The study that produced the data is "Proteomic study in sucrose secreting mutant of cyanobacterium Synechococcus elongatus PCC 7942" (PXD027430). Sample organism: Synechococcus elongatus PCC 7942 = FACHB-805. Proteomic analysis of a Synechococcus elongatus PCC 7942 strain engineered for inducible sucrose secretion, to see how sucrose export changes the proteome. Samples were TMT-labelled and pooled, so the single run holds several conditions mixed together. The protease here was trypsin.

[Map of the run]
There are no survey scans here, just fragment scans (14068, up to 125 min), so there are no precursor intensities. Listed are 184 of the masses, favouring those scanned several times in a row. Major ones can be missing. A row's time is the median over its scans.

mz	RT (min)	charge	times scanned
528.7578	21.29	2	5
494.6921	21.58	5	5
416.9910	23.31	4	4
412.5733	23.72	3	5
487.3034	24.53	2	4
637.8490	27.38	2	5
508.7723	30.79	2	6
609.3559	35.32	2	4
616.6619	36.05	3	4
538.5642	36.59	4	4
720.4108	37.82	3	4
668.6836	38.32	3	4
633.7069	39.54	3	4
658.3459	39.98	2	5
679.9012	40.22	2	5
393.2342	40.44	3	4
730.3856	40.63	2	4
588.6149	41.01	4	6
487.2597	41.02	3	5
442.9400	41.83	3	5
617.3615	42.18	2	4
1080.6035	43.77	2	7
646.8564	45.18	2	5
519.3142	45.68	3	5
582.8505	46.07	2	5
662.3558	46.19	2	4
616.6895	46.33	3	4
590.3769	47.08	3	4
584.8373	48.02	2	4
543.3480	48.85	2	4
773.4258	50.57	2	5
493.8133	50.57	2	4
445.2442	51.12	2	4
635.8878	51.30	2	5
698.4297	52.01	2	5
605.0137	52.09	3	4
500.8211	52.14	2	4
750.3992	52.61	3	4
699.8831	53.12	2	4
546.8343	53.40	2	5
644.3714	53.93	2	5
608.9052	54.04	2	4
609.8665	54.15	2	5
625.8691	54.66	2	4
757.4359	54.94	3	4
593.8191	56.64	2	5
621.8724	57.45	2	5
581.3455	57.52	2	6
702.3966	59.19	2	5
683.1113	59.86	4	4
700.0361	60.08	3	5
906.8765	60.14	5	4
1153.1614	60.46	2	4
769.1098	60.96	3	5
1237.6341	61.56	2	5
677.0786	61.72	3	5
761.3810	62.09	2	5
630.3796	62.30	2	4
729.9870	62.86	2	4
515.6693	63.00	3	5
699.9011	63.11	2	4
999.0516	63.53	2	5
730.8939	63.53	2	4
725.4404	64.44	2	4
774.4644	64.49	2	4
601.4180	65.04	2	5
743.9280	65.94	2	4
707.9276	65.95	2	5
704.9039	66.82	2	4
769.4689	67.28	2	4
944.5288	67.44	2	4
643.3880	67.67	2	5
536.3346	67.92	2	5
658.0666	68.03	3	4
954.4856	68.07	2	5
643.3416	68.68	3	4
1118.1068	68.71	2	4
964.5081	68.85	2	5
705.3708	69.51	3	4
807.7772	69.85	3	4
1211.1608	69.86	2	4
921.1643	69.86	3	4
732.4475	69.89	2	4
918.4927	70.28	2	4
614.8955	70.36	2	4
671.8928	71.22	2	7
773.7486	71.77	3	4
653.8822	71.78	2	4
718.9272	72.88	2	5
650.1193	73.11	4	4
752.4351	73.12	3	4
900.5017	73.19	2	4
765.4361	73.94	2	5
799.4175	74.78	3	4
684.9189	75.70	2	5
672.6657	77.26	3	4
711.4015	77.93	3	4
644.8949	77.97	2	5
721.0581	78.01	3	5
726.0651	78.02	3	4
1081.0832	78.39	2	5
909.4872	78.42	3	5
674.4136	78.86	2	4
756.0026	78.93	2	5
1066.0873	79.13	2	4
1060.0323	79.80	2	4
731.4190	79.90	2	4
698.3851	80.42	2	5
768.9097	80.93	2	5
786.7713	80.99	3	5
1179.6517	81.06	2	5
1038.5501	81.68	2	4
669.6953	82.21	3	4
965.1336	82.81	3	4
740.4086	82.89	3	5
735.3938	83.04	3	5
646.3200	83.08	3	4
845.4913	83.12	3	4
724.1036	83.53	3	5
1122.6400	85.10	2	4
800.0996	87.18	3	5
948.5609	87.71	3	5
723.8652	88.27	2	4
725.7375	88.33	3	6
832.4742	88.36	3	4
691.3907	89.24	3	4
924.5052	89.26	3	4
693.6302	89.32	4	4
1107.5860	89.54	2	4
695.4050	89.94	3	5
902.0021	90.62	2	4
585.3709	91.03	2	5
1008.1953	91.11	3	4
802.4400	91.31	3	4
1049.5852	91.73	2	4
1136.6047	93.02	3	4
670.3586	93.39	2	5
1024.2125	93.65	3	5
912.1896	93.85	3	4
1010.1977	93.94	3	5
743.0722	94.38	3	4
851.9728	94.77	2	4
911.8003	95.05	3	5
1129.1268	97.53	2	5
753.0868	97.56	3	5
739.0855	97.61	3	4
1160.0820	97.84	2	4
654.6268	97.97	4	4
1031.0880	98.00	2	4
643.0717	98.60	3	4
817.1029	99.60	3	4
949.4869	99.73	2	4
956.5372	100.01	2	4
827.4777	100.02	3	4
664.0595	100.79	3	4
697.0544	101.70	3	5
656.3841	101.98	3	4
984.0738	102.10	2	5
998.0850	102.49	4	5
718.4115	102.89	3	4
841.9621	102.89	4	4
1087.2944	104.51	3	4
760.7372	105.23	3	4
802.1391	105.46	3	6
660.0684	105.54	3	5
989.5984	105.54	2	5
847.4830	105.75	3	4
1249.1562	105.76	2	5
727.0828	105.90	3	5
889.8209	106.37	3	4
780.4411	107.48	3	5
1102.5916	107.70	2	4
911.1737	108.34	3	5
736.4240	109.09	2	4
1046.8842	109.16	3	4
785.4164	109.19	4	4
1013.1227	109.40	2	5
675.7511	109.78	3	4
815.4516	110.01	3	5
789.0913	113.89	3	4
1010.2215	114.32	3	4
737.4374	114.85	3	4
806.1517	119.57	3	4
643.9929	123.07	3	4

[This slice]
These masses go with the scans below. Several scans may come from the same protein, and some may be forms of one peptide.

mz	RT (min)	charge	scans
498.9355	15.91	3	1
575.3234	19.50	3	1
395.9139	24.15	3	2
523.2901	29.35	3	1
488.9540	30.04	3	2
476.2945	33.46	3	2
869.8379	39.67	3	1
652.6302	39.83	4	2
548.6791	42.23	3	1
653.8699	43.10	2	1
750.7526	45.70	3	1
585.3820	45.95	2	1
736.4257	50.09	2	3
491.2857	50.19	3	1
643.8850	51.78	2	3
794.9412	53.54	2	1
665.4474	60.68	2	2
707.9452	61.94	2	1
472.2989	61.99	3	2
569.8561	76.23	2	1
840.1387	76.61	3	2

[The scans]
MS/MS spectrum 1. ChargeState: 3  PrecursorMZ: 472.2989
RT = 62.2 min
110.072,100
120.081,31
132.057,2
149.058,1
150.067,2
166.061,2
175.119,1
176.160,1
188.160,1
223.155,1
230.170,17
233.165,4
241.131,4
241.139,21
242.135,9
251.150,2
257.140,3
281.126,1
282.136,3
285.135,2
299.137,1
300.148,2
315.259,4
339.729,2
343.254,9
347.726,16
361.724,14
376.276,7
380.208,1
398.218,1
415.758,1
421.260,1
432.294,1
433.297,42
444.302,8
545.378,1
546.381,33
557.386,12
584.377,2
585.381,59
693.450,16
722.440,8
Ion assignments: 376.28 y1+, 433.30 y2+, 546.38 y3+, 693.45 y4+, 415.76 y5++, 343.25 b1+, 585.38 b3+, 722.44 b4+, 361.72 b4++, 315.26 a1+, 444.30 a2+, 557.39 a3+, 223.16 int. LH-CO, 251.15 int. LH, 257.14 int. HF-CO, 285.14 int. HF, 398.22 int. LHF, 110.07 immonium H, 120.08 immonium F, 230.17 tag ion
Peptide candidates:
1. (tmt)-LELHFLGK(tmt), 99%
Protein: DNA-directed RNA polymerase subunit beta (rpoB, Q31N17)

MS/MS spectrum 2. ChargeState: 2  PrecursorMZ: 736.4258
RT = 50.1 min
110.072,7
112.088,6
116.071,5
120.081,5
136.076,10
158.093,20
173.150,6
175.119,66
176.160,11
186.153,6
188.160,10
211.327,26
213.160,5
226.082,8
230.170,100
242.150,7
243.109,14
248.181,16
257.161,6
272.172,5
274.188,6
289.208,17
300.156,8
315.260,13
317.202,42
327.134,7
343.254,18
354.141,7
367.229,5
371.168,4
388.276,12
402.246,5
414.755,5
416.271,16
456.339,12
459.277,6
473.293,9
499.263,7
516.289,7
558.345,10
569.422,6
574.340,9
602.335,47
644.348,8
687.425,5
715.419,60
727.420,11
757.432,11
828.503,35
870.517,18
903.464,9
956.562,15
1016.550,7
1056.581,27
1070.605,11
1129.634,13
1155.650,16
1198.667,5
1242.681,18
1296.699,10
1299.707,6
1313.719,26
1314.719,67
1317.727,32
Ion assignments: 175.12 y1+, 274.19 y2+, 402.25 y3+, 516.29 y4+, 644.35 y5+, 757.43 y6+, 870.52 y7+, 1056.58 y9+, 1155.65 y10+, 317.20 b1+, 416.27 b2+, 473.29 b3+, 602.34 b4+, 715.42 b5+, 828.50 b6+, 956.56 b7+, 1070.61 b8+, 1198.67 b9+, 158.09 y1-NH3+, 257.16 y2-NH3+, 499.26 y4-NH3+, 289.21 a1+, 388.28 a2+, 574.34 a4+, 687.43 a5+, 727.42 parent-H2O++, 242.15 int. LQ, 243.11 int. QN, 300.16 int. GEL, 371.17 int. QNQ, 112.09 immonium R-NH3, 230.17 tag ion
Peptide candidates:
1. (tmt)-SVGELLQNQVR, 99%
Protein: DNA-directed RNA polymerase subunit beta (rpoB, Q31N17)

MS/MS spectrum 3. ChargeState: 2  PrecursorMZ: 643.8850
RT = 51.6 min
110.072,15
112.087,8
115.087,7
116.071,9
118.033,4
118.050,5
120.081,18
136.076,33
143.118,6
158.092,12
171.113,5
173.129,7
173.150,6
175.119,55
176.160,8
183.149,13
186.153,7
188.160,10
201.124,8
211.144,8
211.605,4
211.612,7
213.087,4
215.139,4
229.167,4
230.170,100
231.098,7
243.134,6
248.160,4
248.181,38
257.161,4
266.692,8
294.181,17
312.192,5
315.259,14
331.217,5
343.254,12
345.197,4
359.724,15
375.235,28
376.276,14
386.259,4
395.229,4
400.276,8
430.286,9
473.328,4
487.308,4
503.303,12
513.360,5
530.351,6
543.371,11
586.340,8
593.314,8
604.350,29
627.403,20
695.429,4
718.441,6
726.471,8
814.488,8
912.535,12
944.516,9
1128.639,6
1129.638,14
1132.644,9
Ion assignments: 175.12 y1+, 375.24 y3+, 944.52 y9+, 343.25 b1+, 400.28 b2+, 513.36 b3+, 627.40 b4+, 726.47 b5+, 912.54 b7+, 158.09 y1-NH3+, 257.16 y2-NH3+, 315.26 a1+, 112.09 immonium R-NH3, 230.17 tag ion
Peptide candidates:
1. (tmt)-LGLNVADTVR, 99%
Protein: DNA-directed RNA polymerase subunit beta (rpoB, Q31N17)

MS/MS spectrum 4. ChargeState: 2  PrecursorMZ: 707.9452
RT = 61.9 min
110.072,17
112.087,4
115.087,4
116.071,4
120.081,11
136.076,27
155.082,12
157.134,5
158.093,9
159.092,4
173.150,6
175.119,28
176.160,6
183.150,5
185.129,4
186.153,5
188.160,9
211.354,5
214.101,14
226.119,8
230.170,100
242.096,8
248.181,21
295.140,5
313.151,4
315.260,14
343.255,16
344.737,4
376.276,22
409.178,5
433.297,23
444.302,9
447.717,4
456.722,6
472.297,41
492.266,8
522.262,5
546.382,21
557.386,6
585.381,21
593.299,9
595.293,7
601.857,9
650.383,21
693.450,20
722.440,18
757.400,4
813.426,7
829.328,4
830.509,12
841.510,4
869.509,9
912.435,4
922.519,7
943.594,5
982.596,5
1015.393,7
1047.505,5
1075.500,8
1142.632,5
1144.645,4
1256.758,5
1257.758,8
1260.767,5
Same neutral mass as scan 1, at another charge and at about the same time. Recurring here: that scan's b1+, b3+, b4+, y1+, y2+, y3+ and y4+.
Ion assignments: 376.28 y1+, 433.30 y2+, 546.38 y3+, 693.45 y4+, 830.51 y5+, 943.59 y6+, 343.26 b1+, 472.30 b2+, 585.38 b3+, 722.44 b4+, 869.51 b5+, 982.60 b6+, 315.26 a1+, 444.30 a2+, 557.39 a3+, 841.51 a5+, 110.07 immonium H, 120.08 immonium F, 230.17 tag ion
Peptide candidates:
1. (tmt)-LELHFLGK(tmt), 99%
Protein: DNA-directed RNA polymerase subunit beta (rpoB, Q31N17)

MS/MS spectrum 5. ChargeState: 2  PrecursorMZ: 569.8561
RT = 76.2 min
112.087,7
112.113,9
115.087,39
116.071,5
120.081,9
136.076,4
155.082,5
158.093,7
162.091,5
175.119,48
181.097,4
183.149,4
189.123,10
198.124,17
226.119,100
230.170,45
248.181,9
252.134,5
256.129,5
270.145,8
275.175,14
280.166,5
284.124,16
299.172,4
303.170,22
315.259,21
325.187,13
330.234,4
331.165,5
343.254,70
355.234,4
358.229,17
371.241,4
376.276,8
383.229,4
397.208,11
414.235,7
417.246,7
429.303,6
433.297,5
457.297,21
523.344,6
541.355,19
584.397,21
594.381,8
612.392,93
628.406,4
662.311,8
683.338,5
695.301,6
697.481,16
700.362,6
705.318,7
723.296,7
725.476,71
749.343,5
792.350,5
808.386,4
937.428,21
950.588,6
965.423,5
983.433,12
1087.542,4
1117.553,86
Ion assignments: 189.12 y2+, 414.24 y4+, 343.25 b1+, 541.36 b3+, 612.39 b4+, 725.48 b5+, 950.59 b7+, 299.17 y3-H2O+, 397.21 y4-NH3+, 523.34 b3-H2O+, 594.38 b4-H2O+, 315.26 a1+, 584.40 a4+, 697.48 a5+, 252.13 int. PTA-H2O, 270.15 int. PTA, 325.19 int. PQV, 383.23 int. PTAL, 230.17 tag ion
Peptide candidates:
1. (tmt)-LPTALPQVA, 99%
Protein: D-aminoacyl-tRNA deacylase (dtd3, Q31N18)

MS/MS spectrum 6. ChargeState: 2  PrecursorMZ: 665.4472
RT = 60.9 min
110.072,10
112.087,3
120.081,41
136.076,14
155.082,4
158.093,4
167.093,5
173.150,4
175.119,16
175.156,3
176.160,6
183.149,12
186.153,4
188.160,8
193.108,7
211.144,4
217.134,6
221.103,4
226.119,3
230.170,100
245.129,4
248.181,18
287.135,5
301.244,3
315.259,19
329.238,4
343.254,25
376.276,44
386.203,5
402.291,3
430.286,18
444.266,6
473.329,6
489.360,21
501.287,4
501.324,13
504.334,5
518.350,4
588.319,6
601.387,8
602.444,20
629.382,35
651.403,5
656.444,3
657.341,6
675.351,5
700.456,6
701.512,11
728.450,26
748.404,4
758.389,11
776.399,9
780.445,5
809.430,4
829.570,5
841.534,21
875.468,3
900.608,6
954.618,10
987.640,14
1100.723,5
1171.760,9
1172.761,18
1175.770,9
Ion assignments: 376.28 y1+, 489.36 y2+, 602.44 y3+, 701.51 y4+, 829.57 y5+, 900.61 y6+, 987.64 y7+, 343.25 b1+, 430.29 b2+, 501.32 b3+, 629.38 b4+, 728.45 b5+, 841.53 b6+, 954.62 b7+, 315.26 a1+, 402.29 a2+, 473.33 a3+, 601.39 a4+, 700.46 a5+, 656.44 parent-H2O++, 287.14 int. SAQ, 386.20 int. SAQV, 230.17 tag ion
Peptide candidates:
1. (tmt)-LSAQVLLK(tmt), 99%
Protein: DNA-directed RNA polymerase subunit beta (rpoB, Q31N17)

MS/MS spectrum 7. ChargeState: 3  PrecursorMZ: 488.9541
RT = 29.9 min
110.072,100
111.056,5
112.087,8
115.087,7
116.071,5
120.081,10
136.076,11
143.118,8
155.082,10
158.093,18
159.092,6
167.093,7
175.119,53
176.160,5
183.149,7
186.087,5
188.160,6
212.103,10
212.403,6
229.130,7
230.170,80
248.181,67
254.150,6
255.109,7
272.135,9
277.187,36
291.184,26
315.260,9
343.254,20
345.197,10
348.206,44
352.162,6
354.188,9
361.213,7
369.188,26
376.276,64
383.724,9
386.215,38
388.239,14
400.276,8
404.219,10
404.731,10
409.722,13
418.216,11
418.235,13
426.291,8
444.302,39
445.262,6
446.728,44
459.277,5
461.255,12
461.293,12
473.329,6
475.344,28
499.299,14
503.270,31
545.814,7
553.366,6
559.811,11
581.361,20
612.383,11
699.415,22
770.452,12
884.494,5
Ion assignments: 175.12 y1+, 386.22 y3+, 499.30 y4+, 612.38 y5+, 699.42 y6+, 770.45 y7+, 884.49 y8+, 343.25 b1+, 444.30 b2+, 581.36 b3+, 291.18 b3++, 348.21 b4++, 383.72 b5++, 158.09 y1-NH3+, 272.14 y2-NH3+, 369.19 y3-NH3+, 426.29 b2-H2O+, 418.24 b6-H2O++, 315.26 a1+, 553.37 a3+, 186.09 int. NA, 212.10 int. PN, 110.07 immonium H, 112.09 immonium R-NH3, 230.17 tag ion
Peptide candidates:
1. (tmt)-LTHNASLIPNR, 99%
Protein: DNA-directed RNA polymerase subunit beta (rpoB, Q31N17)

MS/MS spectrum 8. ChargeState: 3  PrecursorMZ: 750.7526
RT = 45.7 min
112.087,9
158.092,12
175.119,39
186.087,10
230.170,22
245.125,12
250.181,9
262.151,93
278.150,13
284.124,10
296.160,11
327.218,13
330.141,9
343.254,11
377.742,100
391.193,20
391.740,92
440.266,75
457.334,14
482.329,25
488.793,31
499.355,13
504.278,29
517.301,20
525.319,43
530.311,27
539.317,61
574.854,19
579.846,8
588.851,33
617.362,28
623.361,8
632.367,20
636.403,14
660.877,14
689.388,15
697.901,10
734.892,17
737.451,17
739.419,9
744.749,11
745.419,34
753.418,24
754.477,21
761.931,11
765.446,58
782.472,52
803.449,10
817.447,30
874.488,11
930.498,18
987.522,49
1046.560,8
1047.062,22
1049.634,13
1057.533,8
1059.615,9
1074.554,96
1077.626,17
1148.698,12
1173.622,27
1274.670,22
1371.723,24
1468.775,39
Ion assignments: 175.12 y1+, 262.15 y2+, 391.19 y3+, 504.28 y4+, 617.36 y5+, 745.42 y6+, 930.50 y8+, 987.52 y9+, 1074.55 y10+, 1173.62 y11+, 1274.67 y12+, 1371.72 y13+, 1468.78 y14+, 734.89 y14++, 343.25 b1+, 499.36 b2+, 250.18 b2++, 327.22 b4++, 782.47 b5+, 391.74 b5++, 440.27 b6++, 488.79 b7++, 1077.63 b8+, 539.32 b8++, 588.85 b9++, 632.37 b10++, 660.88 b11++, 689.39 b12++, 753.42 b13++, 817.45 b14++, 158.09 y1-NH3+, 245.13 y2-NH3+, 1057.53 y10-NH3+, 482.33 b2-NH3+, 636.40 b4-NH3+, 765.45 b5-NH3+, 1059.62 b8-H2O+, 530.31 b8-H2O++, 579.85 b9-H2O++, 623.36 b10-H2O++, 754.48 a5+, 1049.63 a8+, 744.75 parent-H2O+++, 186.09 int. GQ, 278.15 int. PPT-H2O, 284.12 int. PGE, 296.16 int. PPT, 330.14 int. SGGQ, 112.09 immonium R-NH3, 230.17 tag ion
Peptide candidates:
1. (tmt)-LRPGEPPTVSGGQQLLESR, 99%
Protein: DNA-directed RNA polymerase subunit beta (rpoB, Q31N17)

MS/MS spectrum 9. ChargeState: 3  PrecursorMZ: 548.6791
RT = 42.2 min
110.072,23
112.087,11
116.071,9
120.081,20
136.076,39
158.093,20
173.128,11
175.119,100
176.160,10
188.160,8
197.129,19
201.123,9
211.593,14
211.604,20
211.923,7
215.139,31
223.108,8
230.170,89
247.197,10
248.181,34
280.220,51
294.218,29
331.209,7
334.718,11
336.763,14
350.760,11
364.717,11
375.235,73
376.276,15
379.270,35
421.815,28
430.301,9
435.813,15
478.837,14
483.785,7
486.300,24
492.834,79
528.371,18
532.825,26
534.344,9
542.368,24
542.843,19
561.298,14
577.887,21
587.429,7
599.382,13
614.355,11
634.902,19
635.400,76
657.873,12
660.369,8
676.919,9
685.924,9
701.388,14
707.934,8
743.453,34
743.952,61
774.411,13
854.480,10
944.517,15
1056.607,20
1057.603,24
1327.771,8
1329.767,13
Compared with scan 3, this peptide measures about 357.26 Da heavier. Recurring here: scan 3's y1+, y3+ and y9+.
Ion assignments: 175.12 y1+, 375.24 y3+, 561.30 y5+, 660.37 y6+, 774.41 y7+, 944.52 y9+, 1057.60 y10+, 587.43 b1+, 294.22 b1++, 350.76 b2++, 379.27 b3++, 435.81 b4++, 492.83 b5++, 542.37 b6++, 577.89 b7++, 635.40 b8++, 685.92 b9++, 158.09 y1-NH3+, 676.92 b9-H2O++, 173.13 int. TV-CO, 201.12 int. TV, 112.09 immonium R-NH3, 230.17 tag ion
Peptide candidates:
1. (tmt)-K(tmt)LGLNVADTVR, 99%
Protein: DNA-directed RNA polymerase subunit beta (rpoB, Q31N17)

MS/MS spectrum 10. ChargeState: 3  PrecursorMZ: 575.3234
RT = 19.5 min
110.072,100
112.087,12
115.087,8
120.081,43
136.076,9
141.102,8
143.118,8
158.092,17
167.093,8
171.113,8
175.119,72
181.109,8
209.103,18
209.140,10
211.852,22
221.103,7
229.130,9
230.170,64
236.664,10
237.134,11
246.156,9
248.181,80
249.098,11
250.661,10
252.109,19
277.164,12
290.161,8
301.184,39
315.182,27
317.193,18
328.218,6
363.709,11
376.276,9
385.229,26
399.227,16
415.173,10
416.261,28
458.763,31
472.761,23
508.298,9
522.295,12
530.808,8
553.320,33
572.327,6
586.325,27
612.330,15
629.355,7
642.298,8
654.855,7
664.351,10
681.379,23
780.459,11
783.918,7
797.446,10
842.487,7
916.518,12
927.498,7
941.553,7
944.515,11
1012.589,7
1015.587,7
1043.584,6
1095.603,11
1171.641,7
Ion assignments: 175.12 y1+, 246.16 y2+, 317.19 y3+, 416.26 y4+, 553.32 y5+, 277.16 y5++, 681.38 y6+, 1095.60 y10+, 250.66 b2++, 629.36 b3+, 315.18 b3++, 363.71 b4++, 797.45 b5+, 399.23 b5++, 944.52 b6+, 472.76 b6++, 1043.58 b7+, 522.30 b7++, 1171.64 b8+, 586.33 b8++, 654.86 b9++, 158.09 y1-NH3+, 229.13 y2-NH3+, 664.35 y6-NH3+, 612.33 b3-NH3+, 916.52 a6+, 1015.59 a7+, 143.12 int. VA-CO, 171.11 int. VA, 209.14 int. HV-CO, 237.13 int. HV, 110.07 immonium H, 112.09 immonium R-NH3, 120.08 immonium F, 230.17 tag ion
Peptide candidates:
1. (tmt)-RNEPAFVQHVAAR, 99%
Protein: D-aminoacyl-tRNA deacylase (dtd3, Q31N18)

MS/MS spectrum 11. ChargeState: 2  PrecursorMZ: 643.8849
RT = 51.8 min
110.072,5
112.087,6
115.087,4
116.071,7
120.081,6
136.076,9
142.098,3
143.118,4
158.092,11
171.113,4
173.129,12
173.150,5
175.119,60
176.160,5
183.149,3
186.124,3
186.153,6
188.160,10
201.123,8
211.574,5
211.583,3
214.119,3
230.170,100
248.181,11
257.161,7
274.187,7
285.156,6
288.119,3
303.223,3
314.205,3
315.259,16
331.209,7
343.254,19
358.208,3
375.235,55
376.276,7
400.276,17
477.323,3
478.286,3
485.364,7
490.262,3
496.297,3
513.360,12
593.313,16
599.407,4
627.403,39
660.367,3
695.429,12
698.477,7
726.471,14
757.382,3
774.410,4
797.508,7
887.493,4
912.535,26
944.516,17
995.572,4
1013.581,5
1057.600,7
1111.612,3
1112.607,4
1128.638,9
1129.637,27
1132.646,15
The same precursor as scan 3 and at about the same time. Recurring here: scan 3's b2+, b3+, b4+, b5+, b7+, y1+, y3+ and y9+.
Ion assignments: 175.12 y1+, 274.19 y2+, 375.24 y3+, 490.26 y4+, 660.37 y6+, 774.41 y7+, 887.49 y8+, 944.52 y9+, 343.25 b1+, 400.28 b2+, 513.36 b3+, 627.40 b4+, 726.47 b5+, 797.51 b6+, 912.54 b7+, 1013.58 b8+, 158.09 y1-NH3+, 257.16 y2-NH3+, 358.21 y3-NH3+, 757.38 y7-NH3+, 995.57 b8-H2O+, 315.26 a1+, 485.36 a3+, 599.41 a4+, 698.48 a5+, 143.12 int. GL-CO, 171.11 int. GL, 173.13 int. TV-CO, 186.12 int. NV-CO, 201.12 int. TV, 214.12 int. NV, 285.16 int. GLN, 288.12 int. ADT, 112.09 immonium R-NH3, 230.17 tag ion
Peptide candidates:
1. (tmt)-LGLNVADTVR, 99%
Protein: DNA-directed RNA polymerase subunit beta (rpoB, Q31N17)

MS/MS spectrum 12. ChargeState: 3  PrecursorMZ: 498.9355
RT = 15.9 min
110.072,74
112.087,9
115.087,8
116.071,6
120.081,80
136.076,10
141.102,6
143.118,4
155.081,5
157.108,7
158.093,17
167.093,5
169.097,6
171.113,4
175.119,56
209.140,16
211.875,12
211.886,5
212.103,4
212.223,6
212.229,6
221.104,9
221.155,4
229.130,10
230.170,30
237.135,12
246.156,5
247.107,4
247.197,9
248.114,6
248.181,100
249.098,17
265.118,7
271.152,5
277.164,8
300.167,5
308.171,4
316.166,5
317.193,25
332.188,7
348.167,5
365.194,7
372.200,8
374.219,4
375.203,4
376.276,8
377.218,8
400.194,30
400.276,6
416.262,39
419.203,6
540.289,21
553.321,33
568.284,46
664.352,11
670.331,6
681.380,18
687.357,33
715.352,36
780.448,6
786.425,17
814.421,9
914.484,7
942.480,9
Against scan 10, the neutral mass is about 229.16 Da lighter. Shared peaks include scan 10's y1+, y2+, y3+, y4+, y5+, y5++ and y6+. Moved by the same mass: scan 10's b3+ to 400.19, b5+ to 568.28, b6+ to 715.35, b7+ to 814.42, b8+ to 942.48.
Ion assignments: 175.12 y1+, 246.16 y2+, 317.19 y3+, 416.26 y4+, 553.32 y5+, 277.16 y5++, 681.38 y6+, 780.45 y7+, 271.15 b2+, 400.19 b3+, 568.28 b5+, 715.35 b6+, 814.42 b7+, 942.48 b8+, 157.11 y1-H2O+, 158.09 y1-NH3+, 229.13 y2-NH3+, 300.17 y3-NH3+, 664.35 y6-NH3+, 372.20 a3+, 540.29 a5+, 687.36 a6+, 786.43 a7+, 914.48 a8+, 141.10 int. PA-CO, 143.12 int. VA-CO, 169.10 int. PA, 171.11 int. VA, 209.14 int. HV-CO, 237.14 int. HV, 308.17 int. HVA, 316.17 int. PAF, 365.19 int. VQH, 375.20 int. FVQ, 110.07 immonium H, 112.09 immonium R-NH3, 120.08 immonium F
Peptide candidates:
1. RNEPAFVQHVAAR, 99%
Protein: D-aminoacyl-tRNA deacylase (dtd3, Q31N18)

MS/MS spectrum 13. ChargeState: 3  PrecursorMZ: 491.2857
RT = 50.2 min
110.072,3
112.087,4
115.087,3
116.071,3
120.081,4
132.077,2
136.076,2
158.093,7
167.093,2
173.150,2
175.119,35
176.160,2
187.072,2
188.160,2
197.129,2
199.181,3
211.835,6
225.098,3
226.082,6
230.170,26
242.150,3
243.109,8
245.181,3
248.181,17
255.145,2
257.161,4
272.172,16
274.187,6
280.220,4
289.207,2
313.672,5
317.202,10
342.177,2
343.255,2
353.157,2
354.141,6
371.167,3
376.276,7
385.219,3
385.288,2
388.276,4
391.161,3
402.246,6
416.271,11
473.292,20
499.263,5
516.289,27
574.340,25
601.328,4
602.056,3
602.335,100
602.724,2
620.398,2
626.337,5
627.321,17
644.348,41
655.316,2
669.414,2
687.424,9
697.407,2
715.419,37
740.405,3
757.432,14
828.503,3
The same neutral mass as scan 2, in a different charge state and at about the same time. The peaks in common include scan 2's b5+, b6+, y1+, y2+, y3+, y4+, y5+ and y6+.
Ion assignments: 175.12 y1+, 274.19 y2+, 402.25 y3+, 516.29 y4+, 644.35 y5+, 757.43 y6+, 317.20 b1+, 416.27 b2+, 473.29 b3+, 602.34 b4+, 715.42 b5+, 828.50 b6+, 158.09 y1-NH3+, 257.16 y2-NH3+, 385.22 y3-NH3+, 499.26 y4-NH3+, 627.32 y5-NH3+, 740.41 y6-NH3+, 697.41 b5-H2O+, 289.21 a1+, 388.28 a2+, 574.34 a4+, 687.42 a5+, 187.07 int. GE, 242.15 int. LQ, 243.11 int. QN, 342.18 int. NQV, 371.17 int. QNQ, 112.09 immonium R-NH3, 230.17 tag ion
Peptide candidates:
1. (tmt)-SVGELLQNQVR, 99%
Protein: DNA-directed RNA polymerase subunit beta (rpoB, Q31N17)

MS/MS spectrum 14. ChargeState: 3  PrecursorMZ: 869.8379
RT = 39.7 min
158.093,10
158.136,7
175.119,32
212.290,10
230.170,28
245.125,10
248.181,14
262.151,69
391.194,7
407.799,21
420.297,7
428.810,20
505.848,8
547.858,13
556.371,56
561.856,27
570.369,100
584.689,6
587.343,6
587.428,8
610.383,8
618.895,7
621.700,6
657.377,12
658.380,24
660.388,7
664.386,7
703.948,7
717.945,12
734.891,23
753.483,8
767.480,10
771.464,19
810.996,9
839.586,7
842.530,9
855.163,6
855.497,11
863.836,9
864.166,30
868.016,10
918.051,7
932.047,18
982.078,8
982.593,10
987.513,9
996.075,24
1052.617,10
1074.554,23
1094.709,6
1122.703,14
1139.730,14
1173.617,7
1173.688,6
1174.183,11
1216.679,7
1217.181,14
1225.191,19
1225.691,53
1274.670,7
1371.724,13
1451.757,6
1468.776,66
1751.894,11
Against scan 8, this peptide measures about 357.26 Da heavier. Recurring here: that scan's y3+, y9+, y10+, y11+, y12+, y13+, y14+ and y14++. Shifted by that mass, divided by the ion's charge: that scan's b2++ to 428.81 (b3++ here), b4++ to 505.85 (b5++ here), b5+ to 1139.73 (b6+ here), b5++ to 570.37 (b6++ here), b6++ to 618.90 (b7++ here).
Ion assignments: 175.12 y1+, 262.15 y2+, 391.19 y3+, 987.51 y9+, 1074.55 y10+, 1173.62 y11+, 1274.67 y12+, 1371.72 y13+, 1468.78 y14+, 734.89 y14++, 1751.89 y17+, 587.43 b1+, 428.81 b3++, 505.85 b5++, 1139.73 b6+, 570.37 b6++, 618.90 b7++, 717.95 b9++, 767.48 b10++, 811.00 b11++, 868.02 b13++, 932.05 b14++, 996.08 b15++, 1052.62 b16++, 1173.69 b18++, 158.09 y1-NH3+, 245.13 y2-NH3+, 1451.76 y14-NH3+, 839.59 b3-NH3+, 420.30 b3-NH3++, 1122.70 b6-NH3+, 561.86 b6-NH3++, 610.38 b7-NH3++, 863.84 parent-H2O+++, 864.17 parent-NH3+++, 230.17 tag ion, 1174.18 b18++ 13C
Peptide candidates:
1. (tmt)-K(tmt)LRPGEPPTVSGGQQLLESR, 99%
Protein: DNA-directed RNA polymerase subunit beta (rpoB, Q31N17)

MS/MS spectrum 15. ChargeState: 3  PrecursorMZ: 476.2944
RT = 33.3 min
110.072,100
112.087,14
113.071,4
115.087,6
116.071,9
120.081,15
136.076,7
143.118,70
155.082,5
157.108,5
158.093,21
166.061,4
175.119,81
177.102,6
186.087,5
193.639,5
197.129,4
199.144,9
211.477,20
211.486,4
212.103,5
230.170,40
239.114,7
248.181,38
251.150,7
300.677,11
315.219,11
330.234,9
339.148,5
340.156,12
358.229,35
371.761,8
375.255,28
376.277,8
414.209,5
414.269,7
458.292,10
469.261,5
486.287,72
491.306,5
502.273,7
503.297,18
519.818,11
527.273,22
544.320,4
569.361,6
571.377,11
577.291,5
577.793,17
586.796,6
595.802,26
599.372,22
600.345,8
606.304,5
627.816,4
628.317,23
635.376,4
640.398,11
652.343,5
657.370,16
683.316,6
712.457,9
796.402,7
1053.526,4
Ion assignments: 175.12 y1+, 503.30 y5+, 600.35 y6+, 300.68 y6++, 657.37 y7+, 193.64 b1++, 414.27 b6++, 491.31 b8++, 519.82 b9++, 157.11 y1-H2O+, 158.09 y1-NH3+, 569.36 b3-NH3+, 640.40 b4-NH3+, 212.10 int. GPG, 112.09 immonium R-NH3, 230.17 tag ion
Peptide candidates:
1. (tmt)-RLSALGPGGLTR, 99%
Protein: DNA-directed RNA polymerase subunit beta (rpoB, Q31N17)

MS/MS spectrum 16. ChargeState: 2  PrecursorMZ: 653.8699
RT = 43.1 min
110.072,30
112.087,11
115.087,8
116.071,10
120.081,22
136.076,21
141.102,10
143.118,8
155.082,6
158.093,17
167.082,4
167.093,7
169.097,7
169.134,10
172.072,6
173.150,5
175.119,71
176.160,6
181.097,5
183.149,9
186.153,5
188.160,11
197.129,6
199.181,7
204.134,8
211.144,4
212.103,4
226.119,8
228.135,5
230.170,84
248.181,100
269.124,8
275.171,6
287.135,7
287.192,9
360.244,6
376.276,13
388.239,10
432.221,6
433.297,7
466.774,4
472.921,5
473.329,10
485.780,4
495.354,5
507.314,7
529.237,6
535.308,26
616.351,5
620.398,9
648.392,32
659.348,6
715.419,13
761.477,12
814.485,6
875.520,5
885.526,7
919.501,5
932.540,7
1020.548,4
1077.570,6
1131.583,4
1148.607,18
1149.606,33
Ion assignments: 175.12 y1+, 432.22 y4+, 659.35 y6+, 919.50 y8+, 1020.55 y9+, 287.19 b1+, 388.24 b2+, 535.31 b3+, 648.39 b4+, 761.48 b5+, 875.52 b6+, 932.54 b7+, 158.09 y1-NH3+, 287.14 y2-NH3+, 529.24 y5-NH3+, 360.24 a2+, 507.31 a3+, 620.40 a4+, 112.09 immonium R-NH3, 120.08 immonium F, 230.17 tag ion
Peptide candidates:
1. (tmt)-GTFIINGAER, 99%
Protein: DNA-directed RNA polymerase subunit beta (rpoB, Q31N17)

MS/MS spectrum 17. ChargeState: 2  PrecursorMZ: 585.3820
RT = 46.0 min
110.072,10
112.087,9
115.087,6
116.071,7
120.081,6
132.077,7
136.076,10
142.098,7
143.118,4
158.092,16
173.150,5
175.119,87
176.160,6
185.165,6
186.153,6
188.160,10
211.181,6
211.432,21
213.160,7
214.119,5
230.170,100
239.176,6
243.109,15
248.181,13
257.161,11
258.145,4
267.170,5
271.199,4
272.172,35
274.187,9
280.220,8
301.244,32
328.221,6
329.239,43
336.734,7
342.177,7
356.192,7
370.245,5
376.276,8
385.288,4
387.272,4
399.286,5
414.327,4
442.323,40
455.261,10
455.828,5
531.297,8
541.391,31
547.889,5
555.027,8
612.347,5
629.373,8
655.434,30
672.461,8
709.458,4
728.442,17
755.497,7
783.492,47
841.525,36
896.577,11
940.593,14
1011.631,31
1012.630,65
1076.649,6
Ion assignments: 175.12 y1+, 274.19 y2+, 387.27 y3+, 629.37 y5+, 728.44 y6+, 841.53 y7+, 329.24 b1+, 442.32 b2+, 541.39 b3+, 655.43 b4+, 783.49 b5+, 896.58 b6+, 158.09 y1-NH3+, 257.16 y2-NH3+, 370.25 y3-NH3+, 612.35 y5-NH3+, 301.24 a1+, 414.33 a2+, 755.50 a5+, 185.17 int. IV-CO, 213.16 int. IV, 214.12 int. VN, 243.11 int. NQ, 342.18 int. VNQ, 356.19 int. NQI, 455.26 int. IVNQ, 112.09 immonium R-NH3, 230.17 tag ion
Peptide candidates:
1. (tmt)-VIVNQIVR, 99%
Protein: DNA-directed RNA polymerase subunit beta (rpoB, Q31N17)

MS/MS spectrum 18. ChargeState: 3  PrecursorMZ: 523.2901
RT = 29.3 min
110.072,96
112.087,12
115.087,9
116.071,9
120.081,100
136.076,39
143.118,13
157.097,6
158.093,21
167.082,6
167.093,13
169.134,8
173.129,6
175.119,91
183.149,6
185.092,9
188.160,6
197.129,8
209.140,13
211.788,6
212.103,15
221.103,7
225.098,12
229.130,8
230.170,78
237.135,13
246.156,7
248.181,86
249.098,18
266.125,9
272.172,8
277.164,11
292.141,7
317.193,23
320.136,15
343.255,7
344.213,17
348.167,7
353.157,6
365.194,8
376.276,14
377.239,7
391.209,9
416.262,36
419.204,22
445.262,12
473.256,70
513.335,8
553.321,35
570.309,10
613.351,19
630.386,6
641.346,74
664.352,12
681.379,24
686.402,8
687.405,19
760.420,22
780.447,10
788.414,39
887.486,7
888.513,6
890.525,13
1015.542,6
Compared with scan 12, this peptide measures about 73.06 Da heavier. The peaks in common include that scan's y1+, y2+, y3+, y4+, y5+, y5++, y6+ and y7+. Shifted by that mass: that scan's b2+ to 344.21 (b1+ here), b3+ to 473.26 (b2+ here), b5+ to 641.35 (b4+ here), b6+ to 788.41 (b5+ here), b7+ to 887.49 (b6+ here).
Ion assignments: 175.12 y1+, 246.16 y2+, 317.19 y3+, 416.26 y4+, 553.32 y5+, 277.16 y5++, 681.38 y6+, 780.45 y7+, 344.21 b1+, 473.26 b2+, 570.31 b3+, 641.35 b4+, 788.41 b5+, 887.49 b6+, 1015.54 b7+, 158.09 y1-NH3+, 229.13 y2-NH3+, 664.35 y6-NH3+, 445.26 a2+, 613.35 a4+, 760.42 a5+, 209.14 int. HV-CO, 237.14 int. HV, 266.13 int. QH, 365.19 int. VQH, 110.07 immonium H, 112.09 immonium R-NH3, 120.08 immonium F, 230.17 tag ion
Peptide candidates:
1. (tmt)-NEPAFVQHVAAR, 99%
Protein: D-aminoacyl-tRNA deacylase (dtd3, Q31N18)

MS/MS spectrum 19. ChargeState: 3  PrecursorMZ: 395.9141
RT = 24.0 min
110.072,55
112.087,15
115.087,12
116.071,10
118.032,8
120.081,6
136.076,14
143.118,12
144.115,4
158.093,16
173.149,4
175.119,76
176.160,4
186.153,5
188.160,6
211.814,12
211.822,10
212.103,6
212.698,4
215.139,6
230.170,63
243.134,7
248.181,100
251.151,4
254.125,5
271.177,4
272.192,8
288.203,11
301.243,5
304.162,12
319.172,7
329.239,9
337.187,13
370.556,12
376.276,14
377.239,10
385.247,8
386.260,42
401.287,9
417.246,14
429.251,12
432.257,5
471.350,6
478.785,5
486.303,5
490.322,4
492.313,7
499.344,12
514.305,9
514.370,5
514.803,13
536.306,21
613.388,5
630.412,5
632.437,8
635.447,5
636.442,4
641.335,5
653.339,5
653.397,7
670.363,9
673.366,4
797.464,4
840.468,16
Ion assignments: 175.12 y1+, 304.16 y2+, 417.25 y3+, 429.25 y7++, 329.24 b1+, 386.26 b2+, 499.34 b3+, 613.39 b4+, 385.25 b5++, 158.09 y1-NH3+, 670.36 y5-NH3+, 840.47 y7-NH3+, 301.24 a1+, 471.35 a3+, 112.09 immonium R-NH3, 230.17 tag ion
Peptide candidates:
1. (tmt)-VGLNRLER, 99%
Protein: DNA-directed RNA polymerase subunit beta (rpoB, Q31N17)

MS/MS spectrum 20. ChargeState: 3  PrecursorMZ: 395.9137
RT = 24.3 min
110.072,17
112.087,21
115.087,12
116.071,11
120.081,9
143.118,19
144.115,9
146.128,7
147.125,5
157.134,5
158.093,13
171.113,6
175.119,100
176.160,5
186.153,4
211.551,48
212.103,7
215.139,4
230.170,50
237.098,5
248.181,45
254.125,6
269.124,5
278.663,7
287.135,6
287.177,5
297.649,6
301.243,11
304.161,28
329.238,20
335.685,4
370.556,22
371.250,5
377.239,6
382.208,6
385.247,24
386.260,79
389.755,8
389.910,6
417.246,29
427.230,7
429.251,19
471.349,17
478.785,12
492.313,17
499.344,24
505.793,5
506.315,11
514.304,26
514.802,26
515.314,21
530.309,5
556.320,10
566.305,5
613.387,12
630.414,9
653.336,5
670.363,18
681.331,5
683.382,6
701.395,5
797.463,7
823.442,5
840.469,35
Same precursor as scan 19 and at about the same time. Shared peaks include scan 19's b2+, b3+, b4+, b5++, y1+, y2+, y3+ and y7++.
Ion assignments: 175.12 y1+, 304.16 y2+, 417.25 y3+, 287.18 y4++, 429.25 y7++, 329.24 b1+, 386.26 b2+, 499.34 b3+, 613.39 b4+, 385.25 b5++, 506.32 b7++, 158.09 y1-NH3+, 287.14 y2-NH3+, 556.32 y4-NH3+, 278.66 y4-NH3++, 670.36 y5-NH3+, 335.69 y5-NH3++, 840.47 y7-NH3+, 301.24 a1+, 471.35 a3+, 389.91 parent-H2O+++, 143.12 int. GL-CO, 171.11 int. GL, 112.09 immonium R-NH3, 230.17 tag ion
Peptide candidates:
1. (tmt)-VGLNRLER, 99%
Protein: DNA-directed RNA polymerase subunit beta (rpoB, Q31N17)

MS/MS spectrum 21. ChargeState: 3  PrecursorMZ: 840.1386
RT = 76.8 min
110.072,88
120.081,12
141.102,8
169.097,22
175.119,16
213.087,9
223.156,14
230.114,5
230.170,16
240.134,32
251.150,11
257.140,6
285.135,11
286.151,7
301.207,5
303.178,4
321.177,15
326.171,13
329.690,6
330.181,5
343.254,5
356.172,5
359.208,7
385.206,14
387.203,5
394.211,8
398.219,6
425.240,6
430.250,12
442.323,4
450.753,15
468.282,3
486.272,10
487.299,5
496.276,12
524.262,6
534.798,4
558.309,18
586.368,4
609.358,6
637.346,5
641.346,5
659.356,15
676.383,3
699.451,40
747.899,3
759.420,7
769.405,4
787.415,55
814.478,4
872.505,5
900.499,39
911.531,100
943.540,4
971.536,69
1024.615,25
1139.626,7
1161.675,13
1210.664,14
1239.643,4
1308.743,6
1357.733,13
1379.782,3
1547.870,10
Ion assignments: 175.12 y1+, 303.18 y2+, 487.30 y4+, 586.37 y5+, 699.45 y6+, 814.48 y7+, 911.53 y8+, 1024.62 y9+, 1161.68 y10+, 1308.74 y11+, 1379.78 y12+, 1547.87 y14+, 301.21 b1+, 430.25 b2+, 558.31 b3+, 659.36 b4+, 787.42 b5+, 900.50 b6+, 971.54 b7+, 1139.63 b9+, 1210.66 b10+, 1357.73 b11+, 747.90 b12++, 286.15 y2-NH3+, 641.35 b4-H2O+, 769.41 b5-H2O+, 759.42 a5+, 872.51 a6+, 943.54 a7+, 141.10 int. AP-CO, 169.10 int. AP, 213.09 int. PD, 223.16 int. HL-CO, 230.11 int. QT, 240.13 int. APA, 251.15 int. HL, 257.14 int. FH-CO, 285.14 int. FH, 326.17 int. LPD, 356.17 int. AFH, 387.20 int. PAAF, 398.22 int. FHL, 425.24 int. PDLV, 496.28 int. PDLVA, 524.26 int. PAAFH, 609.36 int. PDLVAI, 637.35 int. PAAFHL, 110.07 immonium H, 120.08 immonium F, 230.17 tag ion
Peptide candidates:
1. (tmt)-AEQTQLAPAAFHLPDLVAIQR, 99%
Protein: DNA-directed RNA polymerase subunit beta (rpoB, Q31N17)

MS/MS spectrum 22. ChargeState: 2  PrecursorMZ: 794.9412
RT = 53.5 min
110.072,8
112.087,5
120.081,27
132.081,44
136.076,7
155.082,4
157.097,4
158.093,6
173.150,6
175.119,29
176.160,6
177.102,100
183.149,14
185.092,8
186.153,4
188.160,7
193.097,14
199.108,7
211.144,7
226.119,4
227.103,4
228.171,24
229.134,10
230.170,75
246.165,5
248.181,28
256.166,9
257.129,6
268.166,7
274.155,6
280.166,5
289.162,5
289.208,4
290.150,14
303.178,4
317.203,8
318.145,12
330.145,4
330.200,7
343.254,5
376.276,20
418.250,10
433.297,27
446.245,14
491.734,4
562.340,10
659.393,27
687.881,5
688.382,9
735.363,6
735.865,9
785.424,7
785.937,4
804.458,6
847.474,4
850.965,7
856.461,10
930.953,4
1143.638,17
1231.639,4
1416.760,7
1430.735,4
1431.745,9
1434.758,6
Ion assignments: 175.12 y1+, 804.46 y8+, 1143.64 y11+, 317.20 b1+, 446.25 b2+, 785.42 b5+, 856.46 b6+, 158.09 y1-NH3+, 289.21 a1+, 418.25 a2+, 785.94 parent-H2O++, 112.09 immonium R-NH3, 230.17 tag ion
Peptide candidates:
1. (tmt)-SEPLEAIAATTTR, 90%
Protein: D-aminoacyl-tRNA deacylase (dtd3, Q31N18)

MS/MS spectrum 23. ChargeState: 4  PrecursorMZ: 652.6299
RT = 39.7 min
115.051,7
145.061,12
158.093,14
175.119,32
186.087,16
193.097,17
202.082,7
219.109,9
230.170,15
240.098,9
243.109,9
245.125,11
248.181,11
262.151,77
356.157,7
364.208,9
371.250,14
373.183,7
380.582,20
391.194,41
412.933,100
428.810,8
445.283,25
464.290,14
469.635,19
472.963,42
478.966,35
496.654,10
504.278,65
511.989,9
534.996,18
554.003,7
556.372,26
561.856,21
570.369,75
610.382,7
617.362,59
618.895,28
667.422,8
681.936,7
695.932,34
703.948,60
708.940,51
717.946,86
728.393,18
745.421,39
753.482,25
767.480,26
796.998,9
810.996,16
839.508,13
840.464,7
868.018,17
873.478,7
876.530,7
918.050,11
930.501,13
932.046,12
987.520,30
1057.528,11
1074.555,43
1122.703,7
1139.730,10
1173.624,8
Same neutral mass as scan 14, in a different charge state and at about the same time. Shared peaks include that scan's b13++, b14++, y1+, y2+, y3+, y9+, y10+ and y11+.
Ion assignments: 175.12 y1+, 262.15 y2+, 391.19 y3+, 504.28 y4+, 617.36 y5+, 745.42 y6+, 873.48 y7+, 930.50 y8+, 987.52 y9+, 1074.56 y10+, 1173.62 y11+, 428.81 b3++, 1139.73 b6+, 570.37 b6++, 380.58 b6+++, 618.90 b7++, 412.93 b7+++, 667.42 b8++, 445.28 b8+++, 717.95 b9++, 478.97 b9+++, 767.48 b10++, 511.99 b10+++, 811.00 b11++, 839.51 b12++, 868.02 b13++, 932.05 b14++, 158.09 y1-NH3+, 245.13 y2-NH3+, 373.18 y3-H2O+, 728.39 y6-NH3+, 364.21 y6-H2O++, 1057.53 y10-NH3+, 1122.70 b6-NH3+, 561.86 b6-NH3++, 610.38 b7-NH3++, 708.94 b9-H2O++, 115.05 int. GG, 145.06 int. SG, 186.09 int. GQ, 202.08 int. SGG, 243.11 int. GGQ, 230.17 tag ion
Peptide candidates:
1. (tmt)-K(tmt)LRPGEPPTVSGGQQLLESR, 99%
Protein: DNA-directed RNA polymerase subunit beta (rpoB, Q31N17)

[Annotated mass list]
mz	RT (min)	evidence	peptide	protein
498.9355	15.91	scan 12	RNEPAFVQHVAAR	dtd3
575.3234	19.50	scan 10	(tmt)-RNEPAFVQHVAAR	dtd3
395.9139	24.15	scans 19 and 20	(tmt)-VGLNRLER	rpoB
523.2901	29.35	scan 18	(tmt)-NEPAFVQHVAAR	dtd3
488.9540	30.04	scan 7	(tmt)-LTHNASLIPNR	rpoB
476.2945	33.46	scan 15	(tmt)-RLSALGPGGLTR	rpoB
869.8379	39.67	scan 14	(tmt)-K(tmt)LRPGEPPTVSGGQQLLESR	rpoB
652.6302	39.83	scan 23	(tmt)-K(tmt)LRPGEPPTVSGGQQLLESR	rpoB
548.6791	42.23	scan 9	(tmt)-K(tmt)LGLNVADTVR	rpoB
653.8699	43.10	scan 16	(tmt)-GTFIINGAER	rpoB
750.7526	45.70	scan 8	(tmt)-LRPGEPPTVSGGQQLLESR	rpoB
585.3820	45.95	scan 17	(tmt)-VIVNQIVR	rpoB
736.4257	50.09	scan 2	(tmt)-SVGELLQNQVR	rpoB
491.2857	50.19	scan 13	(tmt)-SVGELLQNQVR	rpoB
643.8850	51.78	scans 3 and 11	(tmt)-LGLNVADTVR	rpoB
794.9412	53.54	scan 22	(tmt)-SEPLEAIAATTTR	dtd3
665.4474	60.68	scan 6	(tmt)-LSAQVLLK(tmt)	rpoB
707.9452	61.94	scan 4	(tmt)-LELHFLGK(tmt)	rpoB
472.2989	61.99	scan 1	(tmt)-LELHFLGK(tmt)	rpoB
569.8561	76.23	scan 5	(tmt)-LPTALPQVA	dtd3
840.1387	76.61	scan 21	(tmt)-AEQTQLAPAAFHLPDLVAIQR	rpoB

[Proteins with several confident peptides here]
- Scans 1, 2, 3, 4, 6, 7, 8, 9, 11, 13, 14, 15, 16, 17, 19, 20, 21 and 23: 13 peptides of DNA-directed RNA polymerase subunit beta (rpoB, Q31N17). These scans cover residues 2-22, 50-57, 113-130, 146-156, 180-187, 228-247, 267-277, 316-334 and 390-401 of its 1100 residues.
- Scans 5, 10, 12, 18 and 22: 4 peptides of D-aminoacyl-tRNA deacylase (dtd3, Q31N18). These scans cover residues 219-231, 237-249 and 257-265 of its 265 residues.